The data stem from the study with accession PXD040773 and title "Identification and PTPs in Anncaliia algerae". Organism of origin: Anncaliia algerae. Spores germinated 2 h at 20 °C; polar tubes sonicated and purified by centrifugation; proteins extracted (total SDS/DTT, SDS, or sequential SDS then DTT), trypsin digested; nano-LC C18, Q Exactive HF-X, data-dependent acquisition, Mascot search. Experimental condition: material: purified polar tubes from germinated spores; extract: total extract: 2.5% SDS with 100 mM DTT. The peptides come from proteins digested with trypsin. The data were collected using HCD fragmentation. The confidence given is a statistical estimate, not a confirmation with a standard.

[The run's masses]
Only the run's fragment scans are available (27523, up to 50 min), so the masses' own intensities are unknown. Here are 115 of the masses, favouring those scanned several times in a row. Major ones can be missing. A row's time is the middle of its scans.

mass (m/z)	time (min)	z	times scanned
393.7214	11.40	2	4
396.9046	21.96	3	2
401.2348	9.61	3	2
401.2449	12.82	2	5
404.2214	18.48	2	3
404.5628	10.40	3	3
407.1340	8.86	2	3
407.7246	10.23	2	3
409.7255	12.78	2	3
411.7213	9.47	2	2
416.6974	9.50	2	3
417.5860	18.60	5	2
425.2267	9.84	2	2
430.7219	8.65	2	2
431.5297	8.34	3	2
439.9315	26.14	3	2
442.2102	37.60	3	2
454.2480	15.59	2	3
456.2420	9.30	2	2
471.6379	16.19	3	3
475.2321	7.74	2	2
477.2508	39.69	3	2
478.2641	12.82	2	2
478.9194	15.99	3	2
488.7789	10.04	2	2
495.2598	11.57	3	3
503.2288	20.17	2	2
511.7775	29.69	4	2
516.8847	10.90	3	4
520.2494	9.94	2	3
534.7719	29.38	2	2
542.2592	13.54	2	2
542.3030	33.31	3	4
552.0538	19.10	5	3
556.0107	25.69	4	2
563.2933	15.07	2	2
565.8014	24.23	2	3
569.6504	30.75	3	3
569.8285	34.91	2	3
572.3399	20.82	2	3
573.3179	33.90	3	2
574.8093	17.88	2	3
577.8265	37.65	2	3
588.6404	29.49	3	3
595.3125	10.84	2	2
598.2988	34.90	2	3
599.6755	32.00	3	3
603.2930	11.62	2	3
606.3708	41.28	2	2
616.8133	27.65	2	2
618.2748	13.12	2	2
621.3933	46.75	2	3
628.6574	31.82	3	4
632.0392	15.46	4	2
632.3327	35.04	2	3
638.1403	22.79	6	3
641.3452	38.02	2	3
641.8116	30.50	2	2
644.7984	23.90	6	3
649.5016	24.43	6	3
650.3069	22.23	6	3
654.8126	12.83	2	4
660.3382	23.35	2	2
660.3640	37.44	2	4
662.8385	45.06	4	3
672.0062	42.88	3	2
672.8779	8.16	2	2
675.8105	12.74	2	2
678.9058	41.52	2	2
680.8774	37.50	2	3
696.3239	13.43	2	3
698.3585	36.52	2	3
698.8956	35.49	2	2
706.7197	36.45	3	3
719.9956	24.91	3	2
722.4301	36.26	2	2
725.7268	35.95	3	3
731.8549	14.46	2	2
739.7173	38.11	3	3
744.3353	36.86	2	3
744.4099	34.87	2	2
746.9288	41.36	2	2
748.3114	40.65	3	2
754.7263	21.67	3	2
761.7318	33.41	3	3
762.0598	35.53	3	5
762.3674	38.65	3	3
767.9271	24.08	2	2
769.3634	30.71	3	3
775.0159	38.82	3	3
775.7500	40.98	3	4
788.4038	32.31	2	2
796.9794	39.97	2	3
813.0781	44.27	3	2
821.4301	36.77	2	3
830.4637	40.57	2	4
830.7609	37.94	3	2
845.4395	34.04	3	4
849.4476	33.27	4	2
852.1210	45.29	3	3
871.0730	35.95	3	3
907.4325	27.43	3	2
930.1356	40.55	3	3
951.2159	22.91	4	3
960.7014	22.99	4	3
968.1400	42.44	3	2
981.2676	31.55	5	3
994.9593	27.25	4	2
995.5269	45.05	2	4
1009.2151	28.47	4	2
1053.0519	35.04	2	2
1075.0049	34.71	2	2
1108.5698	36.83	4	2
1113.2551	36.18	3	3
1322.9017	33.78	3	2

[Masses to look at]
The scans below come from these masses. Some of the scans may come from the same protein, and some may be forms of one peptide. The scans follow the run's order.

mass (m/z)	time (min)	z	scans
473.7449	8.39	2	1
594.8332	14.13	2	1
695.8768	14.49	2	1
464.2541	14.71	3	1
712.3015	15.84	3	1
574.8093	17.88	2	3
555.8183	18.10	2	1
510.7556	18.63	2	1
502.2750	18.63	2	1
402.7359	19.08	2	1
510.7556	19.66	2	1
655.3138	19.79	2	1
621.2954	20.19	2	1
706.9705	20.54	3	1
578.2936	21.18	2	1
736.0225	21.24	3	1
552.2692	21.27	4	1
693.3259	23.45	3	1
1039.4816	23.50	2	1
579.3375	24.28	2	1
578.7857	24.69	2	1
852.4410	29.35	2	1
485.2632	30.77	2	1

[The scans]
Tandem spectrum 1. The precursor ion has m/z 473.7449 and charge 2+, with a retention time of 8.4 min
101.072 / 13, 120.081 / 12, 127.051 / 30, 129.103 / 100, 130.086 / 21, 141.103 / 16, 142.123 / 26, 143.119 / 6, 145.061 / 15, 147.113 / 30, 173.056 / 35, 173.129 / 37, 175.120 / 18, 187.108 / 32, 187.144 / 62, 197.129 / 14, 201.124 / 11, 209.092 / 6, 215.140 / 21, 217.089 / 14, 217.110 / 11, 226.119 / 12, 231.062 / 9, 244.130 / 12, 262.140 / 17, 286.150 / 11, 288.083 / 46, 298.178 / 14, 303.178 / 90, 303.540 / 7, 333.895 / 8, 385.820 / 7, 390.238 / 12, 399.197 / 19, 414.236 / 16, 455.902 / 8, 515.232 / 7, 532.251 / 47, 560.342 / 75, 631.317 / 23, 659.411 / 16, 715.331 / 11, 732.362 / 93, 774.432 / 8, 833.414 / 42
Putative peptide: GDDVGLKDK
Reliability: 95%
Other possibilities: none
Peak assignments: 147.113: y1; 262.140: y2; 390.238: y3; 560.342: y5; 659.411: y6; 774.432: y7; 173.056: b2; 288.083: b3; 129.103: y1-18; 130.086: y1-17; 244.130: y2-18; 145.061: a2; 414.236: GLKD internal

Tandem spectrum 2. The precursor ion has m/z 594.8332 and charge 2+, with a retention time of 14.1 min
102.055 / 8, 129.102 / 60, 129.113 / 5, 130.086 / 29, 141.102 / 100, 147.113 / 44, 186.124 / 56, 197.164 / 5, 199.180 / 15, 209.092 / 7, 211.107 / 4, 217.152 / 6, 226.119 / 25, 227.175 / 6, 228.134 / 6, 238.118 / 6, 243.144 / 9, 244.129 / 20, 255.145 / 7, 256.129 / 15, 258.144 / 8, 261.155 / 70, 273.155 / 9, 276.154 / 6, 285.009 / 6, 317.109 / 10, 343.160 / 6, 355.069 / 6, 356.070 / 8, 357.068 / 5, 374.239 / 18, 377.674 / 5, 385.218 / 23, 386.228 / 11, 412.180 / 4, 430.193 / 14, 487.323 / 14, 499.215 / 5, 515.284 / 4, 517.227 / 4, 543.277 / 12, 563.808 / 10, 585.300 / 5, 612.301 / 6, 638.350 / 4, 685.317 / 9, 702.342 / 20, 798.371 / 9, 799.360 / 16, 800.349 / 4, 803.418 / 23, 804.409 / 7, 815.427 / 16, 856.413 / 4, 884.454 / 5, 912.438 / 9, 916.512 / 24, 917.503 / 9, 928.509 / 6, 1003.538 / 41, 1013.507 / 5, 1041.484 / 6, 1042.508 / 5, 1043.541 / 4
Putative peptide: GKSLSNDLINK
Reliability: 99%
Other possibilities: none
Peak assignments: 147.113: y1; 261.155: y2; 374.239: y3; 487.323: y4; 803.418: y7; 916.512: y8; 1003.538: y9; 186.124: b2; 273.155: b3; 702.342: b7; 815.427: b8; 928.509: b9; 129.102: y1-18; 130.086: y1-17; 243.144: y2-18; 244.129: y2-17; 255.145: b3-18; 256.129: b3-17; 228.134: b5-18^2+; 685.317: b7-17; 343.160: b7-17^2+; 199.180: LI-28 internal; 227.175: LI internal; 317.109: SND internal; 430.193: LSND internal

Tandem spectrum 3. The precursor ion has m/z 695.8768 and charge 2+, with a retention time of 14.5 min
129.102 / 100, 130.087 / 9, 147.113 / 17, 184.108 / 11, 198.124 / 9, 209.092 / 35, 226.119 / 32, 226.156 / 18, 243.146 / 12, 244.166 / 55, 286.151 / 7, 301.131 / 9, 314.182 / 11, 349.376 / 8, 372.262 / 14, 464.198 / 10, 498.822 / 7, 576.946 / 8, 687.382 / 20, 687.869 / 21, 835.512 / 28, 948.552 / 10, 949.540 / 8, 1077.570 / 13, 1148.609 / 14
Putative peptide: NKAEYWNIKPK
Reliability: 99%
Other possibilities: none
Peak assignments: 147.113: y1; 244.166: y2; 372.262: y3; 1077.570: y8; 1148.609: y9; 243.146: b2; 314.182: b3; 129.102: y1-18; 130.087: y1-17; 226.156: y2-18; 226.119: b2-17

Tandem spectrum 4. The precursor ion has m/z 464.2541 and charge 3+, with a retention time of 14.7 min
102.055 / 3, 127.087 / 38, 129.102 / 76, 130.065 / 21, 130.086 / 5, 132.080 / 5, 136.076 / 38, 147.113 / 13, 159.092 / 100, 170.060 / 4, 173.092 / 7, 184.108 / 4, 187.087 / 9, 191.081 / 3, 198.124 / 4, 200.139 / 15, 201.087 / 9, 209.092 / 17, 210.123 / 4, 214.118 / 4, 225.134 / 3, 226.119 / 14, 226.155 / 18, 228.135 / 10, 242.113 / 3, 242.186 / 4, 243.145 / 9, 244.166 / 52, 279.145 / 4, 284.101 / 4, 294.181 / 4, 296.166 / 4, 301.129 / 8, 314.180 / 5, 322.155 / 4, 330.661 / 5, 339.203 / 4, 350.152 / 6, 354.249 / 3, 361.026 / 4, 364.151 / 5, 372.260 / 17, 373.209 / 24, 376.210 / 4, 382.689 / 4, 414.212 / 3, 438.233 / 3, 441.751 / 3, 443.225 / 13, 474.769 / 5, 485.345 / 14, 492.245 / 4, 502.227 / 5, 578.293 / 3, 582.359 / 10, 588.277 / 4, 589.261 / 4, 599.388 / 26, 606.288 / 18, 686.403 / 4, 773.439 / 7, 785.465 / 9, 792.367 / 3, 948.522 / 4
Same neutral mass as scan 3, in a different charge state and at about the same time. Recurring here: scan 3's b2, b3, y1, y2 and y3.
Putative peptide: NKAEYWNIKPK
Reliability: 99%
Other possibilities: none
Peak assignments: 147.113: y1; 244.166: y2; 372.260: y3; 485.345: y4; 599.388: y5; 785.465: y6; 948.522: y7; 474.769: y7^2+; 243.145: b2; 314.180: b3; 443.225: b4; 606.288: b5; 792.367: b6; 129.102: y1-18; 130.086: y1-17; 226.155: y2-18; 354.249: y3-18; 582.359: y5-17; 225.134: b2-18; 226.119: b2-17; 588.277: b5-18; 589.261: b5-17; 578.293: a5; 173.092: AE-28 internal; 200.139: KA internal; 201.087: AE internal; 228.135: NI internal; 242.186: IK internal; 301.129: WN internal; 322.155: YW-28 internal; 350.152: YW internal; 364.151: AEY internal; 414.212: WNI internal; 492.245: KAEY internal; 102.055: imm(E); 136.076: imm(Y); 159.092: imm(W)

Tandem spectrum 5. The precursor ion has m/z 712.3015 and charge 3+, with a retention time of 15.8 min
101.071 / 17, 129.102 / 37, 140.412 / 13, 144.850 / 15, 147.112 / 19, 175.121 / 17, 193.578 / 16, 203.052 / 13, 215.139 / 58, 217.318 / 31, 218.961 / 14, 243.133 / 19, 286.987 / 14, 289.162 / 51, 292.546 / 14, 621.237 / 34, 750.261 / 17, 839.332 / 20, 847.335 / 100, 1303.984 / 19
Putative peptide: LENNEM[Oxidation]HYLQPEGC[Carbamidomethyl]DNR
Reliability: 90%
Other possibilities: none
Peak assignments: 175.121: y1; 289.162: y2; 621.237: y5; 847.335: y7; 243.133: b2; 215.139: a2; 101.071: imm(Q)

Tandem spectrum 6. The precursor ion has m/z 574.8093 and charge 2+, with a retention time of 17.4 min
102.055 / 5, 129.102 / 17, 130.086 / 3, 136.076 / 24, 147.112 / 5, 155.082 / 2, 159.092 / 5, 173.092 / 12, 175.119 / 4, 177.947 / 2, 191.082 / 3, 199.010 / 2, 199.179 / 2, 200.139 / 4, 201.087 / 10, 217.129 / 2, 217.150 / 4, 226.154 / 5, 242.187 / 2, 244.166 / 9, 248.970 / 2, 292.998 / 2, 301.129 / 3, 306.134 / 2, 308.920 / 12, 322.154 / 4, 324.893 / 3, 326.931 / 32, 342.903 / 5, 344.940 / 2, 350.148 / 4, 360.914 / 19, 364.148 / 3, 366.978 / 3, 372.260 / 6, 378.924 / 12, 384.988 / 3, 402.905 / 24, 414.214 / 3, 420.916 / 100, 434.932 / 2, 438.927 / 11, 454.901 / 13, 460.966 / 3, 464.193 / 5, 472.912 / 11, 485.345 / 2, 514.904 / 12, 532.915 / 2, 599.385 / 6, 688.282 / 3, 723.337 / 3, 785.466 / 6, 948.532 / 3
Compared with scan 3, this peptide measures about 242.13 Da lighter. Recurring here: that scan's y1, y2 and y3.
Putative peptide: AEYWNIKPK
Reliability: 99%
Other possibilities: none
Peak assignments: 147.112: y1; 244.166: y2; 372.260: y3; 485.345: y4; 599.385: y5; 785.466: y6; 948.532: y7; 201.087: b2; 364.148: b3; 129.102: y1-18; 130.086: y1-17; 226.154: y2-18; 173.092: a2; 414.214: WNI internal; 464.193: YWN internal; 102.055: imm(E); 136.076: imm(Y); 159.092: imm(W)

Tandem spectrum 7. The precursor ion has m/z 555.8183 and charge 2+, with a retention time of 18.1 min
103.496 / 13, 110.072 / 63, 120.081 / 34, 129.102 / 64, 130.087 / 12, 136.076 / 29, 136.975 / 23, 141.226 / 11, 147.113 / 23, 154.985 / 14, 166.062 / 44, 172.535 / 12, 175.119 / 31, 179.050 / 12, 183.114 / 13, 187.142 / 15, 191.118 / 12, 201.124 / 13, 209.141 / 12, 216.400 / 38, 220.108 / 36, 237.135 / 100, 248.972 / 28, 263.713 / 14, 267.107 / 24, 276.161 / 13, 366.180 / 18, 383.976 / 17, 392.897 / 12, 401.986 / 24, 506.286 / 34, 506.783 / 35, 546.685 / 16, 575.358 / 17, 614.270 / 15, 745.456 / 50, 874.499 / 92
Putative peptide: VHEGLSVLTR
Reliability: 99%
Other possibilities: none
Peak assignments: 175.119: y1; 575.358: y5; 745.456: y7; 874.499: y8; 506.286: y9^2+; 237.135: b2; 366.180: b3; 209.141: a2; 183.114: LS-18 internal; 201.124: LS internal; 267.107: HE internal; 110.072: imm(H); 506.783: y9^2+ isotope

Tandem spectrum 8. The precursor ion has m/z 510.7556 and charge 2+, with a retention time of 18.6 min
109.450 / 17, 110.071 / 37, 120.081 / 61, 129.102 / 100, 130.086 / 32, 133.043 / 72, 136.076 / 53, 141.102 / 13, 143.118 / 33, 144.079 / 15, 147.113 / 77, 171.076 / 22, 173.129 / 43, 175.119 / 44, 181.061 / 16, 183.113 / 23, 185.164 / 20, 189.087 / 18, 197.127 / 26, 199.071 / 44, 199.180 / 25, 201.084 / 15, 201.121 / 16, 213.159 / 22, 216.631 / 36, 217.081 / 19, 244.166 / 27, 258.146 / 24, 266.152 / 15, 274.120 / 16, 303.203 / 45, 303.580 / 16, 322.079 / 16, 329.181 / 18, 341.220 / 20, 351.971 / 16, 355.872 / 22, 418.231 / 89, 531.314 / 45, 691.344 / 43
Putative peptide: ESLC[Carbamidomethyl]IDGVK
Reliability: 99%
Other possibilities: none
Peak assignments: 147.113: y1; 303.203: y3; 418.231: y4; 531.314: y5; 691.344: y6; 217.081: b2; 129.102: y1-18; 130.086: y1-17; 199.071: b2-18; 189.087: a2; 133.043: imm(C(cam))

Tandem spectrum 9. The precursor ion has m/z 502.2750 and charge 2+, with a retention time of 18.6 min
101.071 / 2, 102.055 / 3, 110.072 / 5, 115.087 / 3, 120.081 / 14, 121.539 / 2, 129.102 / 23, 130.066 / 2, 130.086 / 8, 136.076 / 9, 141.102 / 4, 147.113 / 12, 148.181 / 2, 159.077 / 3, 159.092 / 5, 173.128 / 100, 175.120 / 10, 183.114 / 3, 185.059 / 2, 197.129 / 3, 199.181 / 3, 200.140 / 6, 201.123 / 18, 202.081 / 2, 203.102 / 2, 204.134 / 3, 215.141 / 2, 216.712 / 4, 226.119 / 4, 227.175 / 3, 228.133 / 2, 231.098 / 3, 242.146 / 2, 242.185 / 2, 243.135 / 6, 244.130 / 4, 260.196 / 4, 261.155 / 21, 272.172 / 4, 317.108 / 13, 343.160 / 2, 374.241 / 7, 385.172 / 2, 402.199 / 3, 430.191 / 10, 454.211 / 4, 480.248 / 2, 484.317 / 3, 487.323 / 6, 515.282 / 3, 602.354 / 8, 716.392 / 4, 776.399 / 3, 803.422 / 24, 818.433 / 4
Relative to scan 2, this peptide measures about 185.12 Da lighter. The peaks in common include scan 2's y1, y2, y3, y4 and y7.
Putative peptide: SLSNDLINK
Reliability: 99%
Other possibilities: none
Peak assignments: 147.113: y1; 261.155: y2; 374.241: y3; 487.323: y4; 602.354: y5; 716.392: y6; 803.422: y7; 201.123: b2; 402.199: b4; 129.102: y1-18; 130.086: y1-17; 244.130: y2-17; 183.114: b2-18; 385.172: b4-17; 173.128: a2; 199.181: LI-28 internal; 200.140: IN-28 internal; 202.081: SN internal; 227.175: LI internal; 228.133: IN internal; 317.108: SND internal; 343.160: NDL internal; 430.191: LSND internal

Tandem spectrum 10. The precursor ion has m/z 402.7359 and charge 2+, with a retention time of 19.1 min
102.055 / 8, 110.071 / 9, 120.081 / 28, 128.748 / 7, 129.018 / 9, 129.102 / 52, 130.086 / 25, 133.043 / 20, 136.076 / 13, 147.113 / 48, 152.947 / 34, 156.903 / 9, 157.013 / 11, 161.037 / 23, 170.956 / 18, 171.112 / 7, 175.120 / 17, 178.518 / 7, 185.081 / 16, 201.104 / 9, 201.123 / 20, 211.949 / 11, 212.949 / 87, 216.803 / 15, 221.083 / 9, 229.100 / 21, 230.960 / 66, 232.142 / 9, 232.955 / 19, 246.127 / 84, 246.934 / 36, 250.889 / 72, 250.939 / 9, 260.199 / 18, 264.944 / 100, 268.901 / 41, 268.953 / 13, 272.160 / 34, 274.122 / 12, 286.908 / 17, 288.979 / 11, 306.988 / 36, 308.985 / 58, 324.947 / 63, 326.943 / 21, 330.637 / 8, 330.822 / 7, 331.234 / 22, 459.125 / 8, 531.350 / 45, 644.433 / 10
Putative peptide: C[Carbamidomethyl]ISIAIK
Reliability: 95%
Other possibilities: none
Peak assignments: 147.113: y1; 260.199: y2; 331.234: y3; 531.350: y5; 644.433: y6; 274.122: b2; 129.102: y1-18; 130.086: y1-17; 133.043: a1; 246.127: a2; 272.160: SIA internal

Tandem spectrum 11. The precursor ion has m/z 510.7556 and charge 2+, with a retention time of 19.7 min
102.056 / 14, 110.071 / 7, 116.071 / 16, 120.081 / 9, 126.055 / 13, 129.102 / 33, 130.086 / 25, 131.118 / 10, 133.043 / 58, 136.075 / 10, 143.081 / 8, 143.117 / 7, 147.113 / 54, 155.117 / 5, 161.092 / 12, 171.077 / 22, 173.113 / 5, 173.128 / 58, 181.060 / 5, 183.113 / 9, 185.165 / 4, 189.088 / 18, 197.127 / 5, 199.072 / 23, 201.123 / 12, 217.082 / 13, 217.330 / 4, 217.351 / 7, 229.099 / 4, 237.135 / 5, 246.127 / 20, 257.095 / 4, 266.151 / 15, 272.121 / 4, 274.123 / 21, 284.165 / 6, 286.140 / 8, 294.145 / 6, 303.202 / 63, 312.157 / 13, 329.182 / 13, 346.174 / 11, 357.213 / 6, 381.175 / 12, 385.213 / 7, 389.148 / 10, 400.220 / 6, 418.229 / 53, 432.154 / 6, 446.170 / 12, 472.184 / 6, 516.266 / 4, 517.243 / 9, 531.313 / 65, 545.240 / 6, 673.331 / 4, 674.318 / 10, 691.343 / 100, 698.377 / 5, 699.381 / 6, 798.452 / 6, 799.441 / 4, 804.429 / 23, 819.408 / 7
The same precursor as scan 8. Recurring here: scan 8's b2, y1, y3, y4, y5 and y6.
Putative peptide: ESLC[Carbamidomethyl]IDGVK
Reliability: 99%
Other possibilities: none
Peak assignments: 147.113: y1; 303.202: y3; 418.229: y4; 531.313: y5; 691.343: y6; 346.174: y6^2+; 804.429: y7; 217.082: b2; 129.102: y1-18; 130.086: y1-17; 400.220: y4-18; 673.331: y6-18; 674.318: y6-17; 199.072: b2-18; 312.157: b3-18; 472.184: b4-18; 102.056: a1; 189.088: a2; 173.128: SL-28 internal; 183.113: SL-18 internal; 201.123: SL internal; 246.127: LC[Carbamidomethyl]-28 internal; 274.123: LC[Carbamidomethyl] internal; 286.140: IDG internal; 389.148: C[Carbamidomethyl]ID internal; 446.170: C[Carbamidomethyl]IDG internal; 133.043: imm(C(cam))

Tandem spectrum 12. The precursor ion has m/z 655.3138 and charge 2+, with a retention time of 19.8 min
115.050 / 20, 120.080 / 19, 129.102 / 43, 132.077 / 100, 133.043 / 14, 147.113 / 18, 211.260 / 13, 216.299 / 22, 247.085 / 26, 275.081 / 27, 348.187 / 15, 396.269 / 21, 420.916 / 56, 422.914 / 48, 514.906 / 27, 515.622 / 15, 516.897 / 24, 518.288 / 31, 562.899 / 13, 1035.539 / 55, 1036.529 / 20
Putative peptide: NC[Carbamidomethyl]PGSYLGISGGK
Reliability: 90%
Other possibilities: none
Peak assignments: 147.113: y1; 348.187: y4; 518.288: y6; 1035.539: y11; 275.081: b2; 129.102: y1-18; 247.085: a2; 133.043: imm(C(cam))

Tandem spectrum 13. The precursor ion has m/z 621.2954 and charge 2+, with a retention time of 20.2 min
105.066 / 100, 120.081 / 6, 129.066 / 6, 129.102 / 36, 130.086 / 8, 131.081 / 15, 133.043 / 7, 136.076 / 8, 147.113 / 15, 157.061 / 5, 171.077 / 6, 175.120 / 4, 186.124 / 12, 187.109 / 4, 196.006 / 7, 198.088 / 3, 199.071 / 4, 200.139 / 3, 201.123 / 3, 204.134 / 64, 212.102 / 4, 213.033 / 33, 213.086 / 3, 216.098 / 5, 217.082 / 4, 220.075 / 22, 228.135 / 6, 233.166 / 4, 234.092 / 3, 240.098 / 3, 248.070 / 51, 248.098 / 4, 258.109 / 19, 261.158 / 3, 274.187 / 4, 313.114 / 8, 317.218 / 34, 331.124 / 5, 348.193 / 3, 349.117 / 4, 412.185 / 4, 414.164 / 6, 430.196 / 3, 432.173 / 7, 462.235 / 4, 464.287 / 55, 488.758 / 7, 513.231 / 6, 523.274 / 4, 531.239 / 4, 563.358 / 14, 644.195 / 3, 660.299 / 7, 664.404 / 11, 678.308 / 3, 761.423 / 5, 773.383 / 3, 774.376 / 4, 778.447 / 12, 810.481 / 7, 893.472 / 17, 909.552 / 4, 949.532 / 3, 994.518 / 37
Putative peptide: SC[Carbamidomethyl]TDNTVFLGK
Reliability: 99%
Other possibilities: none
Peak assignments: 147.113: y1; 204.134: y2; 317.218: y3; 464.287: y4; 563.358: y5; 664.404: y6; 778.447: y7; 893.472: y8; 994.518: y9; 248.070: b2; 349.117: b3; 129.102: y1-18; 130.086: y1-17; 186.124: y2-18; 187.109: y2-17; 761.423: y7-17; 488.758: y9-18^2+; 220.075: a2; 198.088: NT-18 internal; 199.071: TD-18 internal; 201.123: TV internal; 216.098: NT internal; 217.082: TD internal; 233.166: FL-28 internal; 261.158: FL internal; 313.114: TDN-18 internal; 331.124: TDN internal; 348.193: TVF internal; 430.196: DNTV internal; 432.173: TDNT internal; 462.235: NTVF internal; 120.081: imm(F); 133.043: imm(C(cam))

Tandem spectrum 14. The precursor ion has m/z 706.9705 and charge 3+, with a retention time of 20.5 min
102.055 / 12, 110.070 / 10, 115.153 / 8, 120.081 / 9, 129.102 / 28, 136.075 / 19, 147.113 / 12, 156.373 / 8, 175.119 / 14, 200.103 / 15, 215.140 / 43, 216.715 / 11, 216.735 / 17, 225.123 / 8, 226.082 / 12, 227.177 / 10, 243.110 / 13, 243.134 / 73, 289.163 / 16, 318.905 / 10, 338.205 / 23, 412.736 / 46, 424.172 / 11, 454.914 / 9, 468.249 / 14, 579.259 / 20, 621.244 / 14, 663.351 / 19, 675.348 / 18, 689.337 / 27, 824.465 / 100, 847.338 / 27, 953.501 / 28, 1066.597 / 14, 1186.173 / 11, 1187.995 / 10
Against scan 5, the neutral mass is about 15.99 Da lighter. Recurring here: scan 5's b2, y1, y2, y5 and y7.
Putative peptide: LENNEMHYLQPEGC[Carbamidomethyl]DNR
Reliability: 90%
Other possibilities: none
Peak assignments: 175.119: y1; 289.163: y2; 621.244: y5; 847.338: y7; 424.172: y7^2+; 243.134: b2; 225.123: b2-18; 215.140: a2; 468.249: LQPE internal; 102.055: imm(E); 110.070: imm(H); 136.075: imm(Y)

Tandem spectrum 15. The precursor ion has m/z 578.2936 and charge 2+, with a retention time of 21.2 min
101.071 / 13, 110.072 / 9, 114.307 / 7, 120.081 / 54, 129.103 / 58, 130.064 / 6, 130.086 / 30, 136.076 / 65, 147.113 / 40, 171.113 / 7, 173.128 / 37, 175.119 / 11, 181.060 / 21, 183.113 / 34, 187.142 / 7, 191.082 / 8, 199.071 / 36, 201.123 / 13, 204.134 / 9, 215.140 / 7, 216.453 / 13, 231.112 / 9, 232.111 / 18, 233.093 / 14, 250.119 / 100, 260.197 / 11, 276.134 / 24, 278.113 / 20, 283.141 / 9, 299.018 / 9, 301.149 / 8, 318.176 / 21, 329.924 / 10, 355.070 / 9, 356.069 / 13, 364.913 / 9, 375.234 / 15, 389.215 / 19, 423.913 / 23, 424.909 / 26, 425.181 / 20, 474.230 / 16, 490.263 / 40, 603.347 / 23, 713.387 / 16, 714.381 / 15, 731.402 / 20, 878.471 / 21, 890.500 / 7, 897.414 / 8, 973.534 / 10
Putative peptide: NYFQITANGK
Reliability: 99%
Other possibilities: none
Peak assignments: 147.113: y1; 204.134: y2; 318.176: y3; 389.215: y4; 490.263: y5; 603.347: y6; 731.402: y7; 878.471: y8; 278.113: b2; 425.181: b3; 129.103: y1-18; 130.086: y1-17; 301.149: y3-17; 713.387: y7-18; 714.381: y7-17; 250.119: a2; 187.142: IT-28 internal; 215.140: IT internal; 276.134: FQ internal; 101.071: imm(Q); 120.081: imm(F); 136.076: imm(Y)

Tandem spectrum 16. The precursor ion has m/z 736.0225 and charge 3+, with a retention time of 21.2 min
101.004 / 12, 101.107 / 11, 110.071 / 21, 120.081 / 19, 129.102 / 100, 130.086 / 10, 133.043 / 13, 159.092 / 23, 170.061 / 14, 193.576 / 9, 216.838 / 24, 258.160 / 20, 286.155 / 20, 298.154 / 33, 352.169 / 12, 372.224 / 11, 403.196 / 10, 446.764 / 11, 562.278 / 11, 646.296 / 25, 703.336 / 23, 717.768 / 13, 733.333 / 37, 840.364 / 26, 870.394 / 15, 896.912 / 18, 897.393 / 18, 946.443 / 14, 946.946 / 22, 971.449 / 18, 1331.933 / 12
Putative peptide: KWVIGSQYC[Carbamidomethyl]LTHSGC[Carbamidomethyl]GPGAK
Reliability: 90%
Other possibilities: none
Peak assignments: 372.224: y4; 646.296: y7; 733.333: y8; 870.394: y9; 971.449: y10; 840.364: y16^2+; 896.912: y17^2+; 946.443: y18^2+; 129.102: y1-18; 130.086: y1-17; 298.154: b2-17; 101.107: a1; 258.160: WV-28 internal; 286.155: WV internal; 110.071: imm(H); 133.043: imm(C(cam)); 159.092: imm(W); 946.946: y18^2+ isotope

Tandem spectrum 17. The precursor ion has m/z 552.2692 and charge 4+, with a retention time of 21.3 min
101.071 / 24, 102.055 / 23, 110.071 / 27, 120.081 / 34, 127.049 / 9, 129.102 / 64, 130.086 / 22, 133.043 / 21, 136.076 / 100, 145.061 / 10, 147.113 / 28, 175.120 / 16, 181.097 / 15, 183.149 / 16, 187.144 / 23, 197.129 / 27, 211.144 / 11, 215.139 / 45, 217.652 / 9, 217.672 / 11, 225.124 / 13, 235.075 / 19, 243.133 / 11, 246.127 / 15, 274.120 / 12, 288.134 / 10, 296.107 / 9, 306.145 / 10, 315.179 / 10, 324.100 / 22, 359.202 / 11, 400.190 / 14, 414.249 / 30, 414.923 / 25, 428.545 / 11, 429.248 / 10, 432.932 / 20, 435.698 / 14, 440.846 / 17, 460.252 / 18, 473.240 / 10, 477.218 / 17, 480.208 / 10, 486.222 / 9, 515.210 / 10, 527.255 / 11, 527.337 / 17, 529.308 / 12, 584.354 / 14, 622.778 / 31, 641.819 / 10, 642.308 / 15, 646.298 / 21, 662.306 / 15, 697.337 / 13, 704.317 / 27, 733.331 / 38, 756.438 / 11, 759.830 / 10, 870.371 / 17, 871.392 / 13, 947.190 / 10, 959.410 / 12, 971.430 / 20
Same neutral mass as scan 16, at another charge and at about the same time. The peaks in common include that scan's y7, y8 and y10.
Putative peptide: KWVIGSQYC[Carbamidomethyl]LTHSGC[Carbamidomethyl]GPGAK
Reliability: 99%
Other possibilities: none
Peak assignments: 147.113: y1; 429.248: y5; 646.298: y7; 733.331: y8; 435.698: y9^2+; 971.430: y10; 486.222: y10^2+; 622.778: y12^2+; 704.317: y13^2+; 315.179: b2; 414.249: b3; 527.337: b4; 584.354: b5; 129.102: y1-18; 130.086: y1-17; 477.218: y10-18^2+; 759.830: y14-17^2+; 473.240: b8-17^2+; 101.071: imm(Q); 110.071: imm(H); 133.043: imm(C(cam)); 136.076: imm(Y)

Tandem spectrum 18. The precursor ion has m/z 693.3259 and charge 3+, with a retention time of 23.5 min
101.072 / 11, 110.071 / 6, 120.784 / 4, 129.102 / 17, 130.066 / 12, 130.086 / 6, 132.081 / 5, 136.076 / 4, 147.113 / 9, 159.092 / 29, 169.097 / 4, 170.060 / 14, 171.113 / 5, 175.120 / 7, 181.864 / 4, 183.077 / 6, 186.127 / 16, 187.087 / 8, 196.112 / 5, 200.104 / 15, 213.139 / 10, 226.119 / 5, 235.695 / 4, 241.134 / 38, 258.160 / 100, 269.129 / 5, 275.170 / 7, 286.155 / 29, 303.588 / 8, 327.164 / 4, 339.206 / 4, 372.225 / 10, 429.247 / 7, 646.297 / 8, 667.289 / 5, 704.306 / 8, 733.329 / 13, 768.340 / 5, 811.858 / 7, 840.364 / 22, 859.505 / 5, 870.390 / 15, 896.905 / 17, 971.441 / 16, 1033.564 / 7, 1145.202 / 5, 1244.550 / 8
Compared with scan 16, the neutral mass is about 128.09 Da lighter. Shared peaks include scan 16's y4, y7, y8, y9, y10, y16^2+ and y17^2+.
Putative peptide: WVIGSQYC[Carbamidomethyl]LTHSGC[Carbamidomethyl]GPGAK
Reliability: 99%
Other possibilities: none
Peak assignments: 147.113: y1; 275.170: y3; 372.225: y4; 429.247: y5; 646.297: y7; 733.329: y8; 870.390: y9; 971.441: y10; 1244.550: y12; 704.306: y13^2+; 768.340: y14^2+; 811.858: y15^2+; 840.364: y16^2+; 896.905: y17^2+; 286.155: b2; 129.102: y1-18; 130.086: y1-17; 258.160: a2; 171.113: IG internal; 226.119: PGA internal; 101.072: imm(Q); 110.071: imm(H); 136.076: imm(Y); 159.092: imm(W)

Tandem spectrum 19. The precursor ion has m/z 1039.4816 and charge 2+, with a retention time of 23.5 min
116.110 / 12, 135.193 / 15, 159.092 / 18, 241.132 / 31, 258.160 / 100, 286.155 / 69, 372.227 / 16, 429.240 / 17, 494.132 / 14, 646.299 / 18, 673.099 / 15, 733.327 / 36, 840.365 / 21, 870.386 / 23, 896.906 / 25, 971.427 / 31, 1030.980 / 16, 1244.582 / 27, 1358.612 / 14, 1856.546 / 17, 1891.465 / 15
The same neutral mass as scan 18, at another charge and at about the same time. Recurring here: that scan's y4, y5, y7, y8, y9, y10, y16^2+ and y17^2+.
Putative peptide: WVIGSQYC[Carbamidomethyl]LTHSGC[Carbamidomethyl]GPGAK
Reliability: 90%
Other possibilities: none
Peak assignments: 372.227: y4; 429.240: y5; 646.299: y7; 733.327: y8; 870.386: y9; 971.427: y10; 840.365: y16^2+; 896.906: y17^2+; 286.155: b2; 258.160: a2; 1030.980: prec-17^2+; 159.092: imm(W)

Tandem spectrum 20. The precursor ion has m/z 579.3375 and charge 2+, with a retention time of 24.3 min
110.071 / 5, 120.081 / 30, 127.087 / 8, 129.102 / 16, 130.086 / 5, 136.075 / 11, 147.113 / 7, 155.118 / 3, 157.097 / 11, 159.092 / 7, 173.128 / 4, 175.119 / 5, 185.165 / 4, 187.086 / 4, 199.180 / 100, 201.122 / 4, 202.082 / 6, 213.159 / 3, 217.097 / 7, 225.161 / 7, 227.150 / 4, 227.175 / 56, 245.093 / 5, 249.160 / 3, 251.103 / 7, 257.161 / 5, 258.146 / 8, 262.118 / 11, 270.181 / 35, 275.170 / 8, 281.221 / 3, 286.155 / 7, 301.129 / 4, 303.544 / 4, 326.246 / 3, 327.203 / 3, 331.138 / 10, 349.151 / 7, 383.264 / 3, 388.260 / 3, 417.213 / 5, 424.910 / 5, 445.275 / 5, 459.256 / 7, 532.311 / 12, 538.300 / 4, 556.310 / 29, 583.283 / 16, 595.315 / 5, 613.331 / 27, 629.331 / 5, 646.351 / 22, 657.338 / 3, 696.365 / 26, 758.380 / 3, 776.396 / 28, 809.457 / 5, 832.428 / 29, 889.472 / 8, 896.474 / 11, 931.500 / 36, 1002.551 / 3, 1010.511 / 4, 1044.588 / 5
Putative peptide: IIVWNSGIQK
Reliability: 99%
Other possibilities: none
Peak assignments: 147.113: y1; 275.170: y2; 388.260: y3; 445.275: y4; 532.311: y5; 646.351: y6; 832.428: y7; 931.500: y8; 1044.588: y9; 227.175: b2; 326.246: b3; 129.102: y1-18; 130.086: y1-17; 257.161: y2-18; 258.146: y2-17; 629.331: y6-17; 696.365: b6-17; 199.180: a2; 185.165: IV-28 internal; 202.082: NS internal; 213.159: IV internal; 286.155: VW internal; 301.129: WN internal; 159.092: imm(W)

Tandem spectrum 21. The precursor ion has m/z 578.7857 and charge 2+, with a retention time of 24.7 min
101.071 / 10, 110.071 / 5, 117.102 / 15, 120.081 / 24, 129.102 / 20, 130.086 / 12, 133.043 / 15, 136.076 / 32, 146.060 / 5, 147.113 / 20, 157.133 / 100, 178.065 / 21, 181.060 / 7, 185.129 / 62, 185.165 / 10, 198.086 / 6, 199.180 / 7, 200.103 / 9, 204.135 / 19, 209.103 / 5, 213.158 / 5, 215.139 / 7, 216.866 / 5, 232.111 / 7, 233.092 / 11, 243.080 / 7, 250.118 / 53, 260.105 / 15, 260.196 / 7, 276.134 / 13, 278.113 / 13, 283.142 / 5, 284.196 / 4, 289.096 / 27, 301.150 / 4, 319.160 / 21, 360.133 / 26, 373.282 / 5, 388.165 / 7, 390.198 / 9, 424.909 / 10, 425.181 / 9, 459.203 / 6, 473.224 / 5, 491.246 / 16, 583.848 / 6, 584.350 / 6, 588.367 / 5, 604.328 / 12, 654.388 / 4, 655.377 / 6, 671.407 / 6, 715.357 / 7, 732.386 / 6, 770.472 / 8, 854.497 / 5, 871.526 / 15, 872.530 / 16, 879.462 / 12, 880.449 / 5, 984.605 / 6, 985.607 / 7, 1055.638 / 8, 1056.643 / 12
Against scan 15, this peptide measures about 0.98 Da heavier. Recurring here: scan 15's b2, b3, y1 and y2. Moved by the same mass: that scan's y3 to 319.160, y4 to 390.198, y5 to 491.246, y6 to 604.328, y7 to 732.386.
Putative peptide: NYFQITAN[Deamidated]GK
Reliability: 99%
Other possibilities: none
Peak assignments: 147.113: y1; 204.135: y2; 319.160: y3; 390.198: y4; 491.246: y5; 604.328: y6; 732.386: y7; 879.462: y8; 278.113: b2; 425.181: b3; 129.102: y1-18; 130.086: y1-17; 301.150: y3-18; 715.357: y7-17; 260.105: b2-18; 250.118: a2; 101.071: imm(Q); 120.081: imm(F); 136.076: imm(Y)

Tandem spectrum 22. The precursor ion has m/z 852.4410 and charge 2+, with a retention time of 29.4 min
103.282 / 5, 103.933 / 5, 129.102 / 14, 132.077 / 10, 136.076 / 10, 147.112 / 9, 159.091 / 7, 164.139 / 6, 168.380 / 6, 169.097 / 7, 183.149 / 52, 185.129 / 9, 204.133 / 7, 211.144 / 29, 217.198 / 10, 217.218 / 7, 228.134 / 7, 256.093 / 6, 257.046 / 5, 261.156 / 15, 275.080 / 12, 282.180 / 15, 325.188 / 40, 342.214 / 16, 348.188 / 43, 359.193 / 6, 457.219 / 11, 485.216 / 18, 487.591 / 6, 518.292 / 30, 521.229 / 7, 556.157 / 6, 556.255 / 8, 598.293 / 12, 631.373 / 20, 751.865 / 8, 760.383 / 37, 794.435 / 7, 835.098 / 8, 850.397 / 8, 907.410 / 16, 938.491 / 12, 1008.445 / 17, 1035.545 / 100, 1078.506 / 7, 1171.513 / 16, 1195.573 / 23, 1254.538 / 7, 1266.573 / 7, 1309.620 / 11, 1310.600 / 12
Against scan 12, the neutral mass is about 394.25 Da heavier. Recurring here: that scan's y1, y4, y6 and y11.
Putative peptide: IAPLNC[Carbamidomethyl]PGSYLGISGGK
Reliability: 99%
Other possibilities: none
Peak assignments: 147.112: y1; 204.133: y2; 261.156: y3; 348.188: y4; 518.292: y6; 631.373: y7; 794.435: y8; 938.491: y10; 1035.545: y11; 1195.573: y12; 598.293: y12^2+; 1309.620: y13; 760.383: y15^2+; 185.129: b2; 282.180: b3; 129.102: y1-18; 751.865: y15-17^2+; 169.097: AP internal; 183.149: PL-28 internal; 211.144: PL internal; 228.134: LN internal; 275.080: NC[Carbamidomethyl] internal; 325.188: PLN internal; 485.216: PLNC[Carbamidomethyl] internal; 136.076: imm(Y)

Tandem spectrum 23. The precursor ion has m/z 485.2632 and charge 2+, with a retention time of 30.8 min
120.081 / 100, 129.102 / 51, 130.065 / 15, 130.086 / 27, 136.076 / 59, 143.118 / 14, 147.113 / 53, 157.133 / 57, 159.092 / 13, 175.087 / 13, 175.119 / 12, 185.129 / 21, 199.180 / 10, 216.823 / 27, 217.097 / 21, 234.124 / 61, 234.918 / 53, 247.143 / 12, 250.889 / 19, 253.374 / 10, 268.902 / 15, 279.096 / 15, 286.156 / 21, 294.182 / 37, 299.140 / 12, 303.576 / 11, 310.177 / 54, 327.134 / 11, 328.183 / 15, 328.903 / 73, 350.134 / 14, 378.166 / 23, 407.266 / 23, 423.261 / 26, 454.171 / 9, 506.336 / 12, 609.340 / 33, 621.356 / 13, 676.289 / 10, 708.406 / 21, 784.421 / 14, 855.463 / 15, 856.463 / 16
Putative peptide: NFVWLYK
Reliability: 95%
Other possibilities: none
Peak assignments: 147.113: y1; 310.177: y2; 423.261: y3; 609.340: y4; 708.406: y5; 129.102: y1-18; 130.086: y1-17; 234.124: a2; 247.143: FV internal; 286.156: VW internal; 120.081: imm(F); 136.076: imm(Y); 159.092: imm(W)

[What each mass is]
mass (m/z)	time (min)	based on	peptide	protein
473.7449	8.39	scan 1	GDDVGLKDK	Uncharacterized protein (A0A059F3G4)
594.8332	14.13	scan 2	GKSLSNDLINK	Uncharacterized protein (A0A059F3G4)
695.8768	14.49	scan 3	NKAEYWNIKPK	Uncharacterized protein (A0A059F3G4)
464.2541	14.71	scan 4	NKAEYWNIKPK	Uncharacterized protein (A0A059F3G4)
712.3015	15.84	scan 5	LENNEM[Oxidation]HYLQPEGC[Carbamidomethyl]DNR	Uncharacterized protein (A0A059F2N8)
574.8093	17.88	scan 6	AEYWNIKPK	Uncharacterized protein (A0A059F3G4)
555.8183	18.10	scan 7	VHEGLSVLTR	GHMP kinase N-terminal domain-containing protein (A0A059EWR6)
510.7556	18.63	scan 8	ESLC[Carbamidomethyl]IDGVK	Uncharacterized protein (A0A059F2N8)
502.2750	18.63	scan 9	SLSNDLINK	Uncharacterized protein (A0A059F3G4)
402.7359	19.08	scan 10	C[Carbamidomethyl]ISIAIK	GHMP kinase N-terminal domain-containing protein (A0A059EWR6)
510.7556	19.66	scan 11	ESLC[Carbamidomethyl]IDGVK	Uncharacterized protein (A0A059F2N8)
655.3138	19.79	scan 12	NC[Carbamidomethyl]PGSYLGISGGK	Uncharacterized protein (A0A059F3G4)
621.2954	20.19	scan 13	SC[Carbamidomethyl]TDNTVFLGK	Uncharacterized protein (A0A059F2N8)
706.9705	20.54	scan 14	LENNEMHYLQPEGC[Carbamidomethyl]DNR	Uncharacterized protein (A0A059F2N8)
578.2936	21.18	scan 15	NYFQITANGK	Uncharacterized protein (A0A059F2N8)
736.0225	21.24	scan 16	KWVIGSQYC[Carbamidomethyl]LTHSGC[Carbamidomethyl]GPGAK	Uncharacterized protein (A0A059F3G4)
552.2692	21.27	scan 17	KWVIGSQYC[Carbamidomethyl]LTHSGC[Carbamidomethyl]GPGAK	Uncharacterized protein (A0A059F3G4)
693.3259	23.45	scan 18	WVIGSQYC[Carbamidomethyl]LTHSGC[Carbamidomethyl]GPGAK	Uncharacterized protein (A0A059F3G4)
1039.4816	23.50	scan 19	WVIGSQYC[Carbamidomethyl]LTHSGC[Carbamidomethyl]GPGAK	Uncharacterized protein (A0A059F3G4)
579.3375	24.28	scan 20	IIVWNSGIQK	GHMP kinase N-terminal domain-containing protein (A0A059EWR6)
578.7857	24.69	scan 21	NYFQITAN[Deamidated]GK	Uncharacterized protein (A0A059F2N8)
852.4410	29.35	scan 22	IAPLNC[Carbamidomethyl]PGSYLGISGGK	Uncharacterized protein (A0A059F3G4)
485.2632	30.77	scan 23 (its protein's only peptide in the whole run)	NFVWLYK	Uncharacterized protein (A0A059EZ67) (rests on one peptide)

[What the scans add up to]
- Scans 1, 2, 3, 4, 6, 9, 12, 16, 17, 18, 19 and 22: 9 peptides of Uncharacterized protein (H312_01102, A0A059F3G4). These scans cover residues 10-20, 24-40, 73-81, 84-94 and 106-125 of its 334 residues.
- Scans 5, 8, 11, 13, 14, 15 and 21: 4 peptides of Uncharacterized protein (H312_01101, A0A059F2N8). These scans cover residues 12-28, 64-72, 94-103 and 116-126 of its 404 residues.
- Scans 7, 10 and 20: 3 peptides of GHMP kinase N-terminal domain-containing protein (H312_03433, A0A059EWR6). These scans cover residues 33-39, 118-127 and 174-183 of its 292 residues.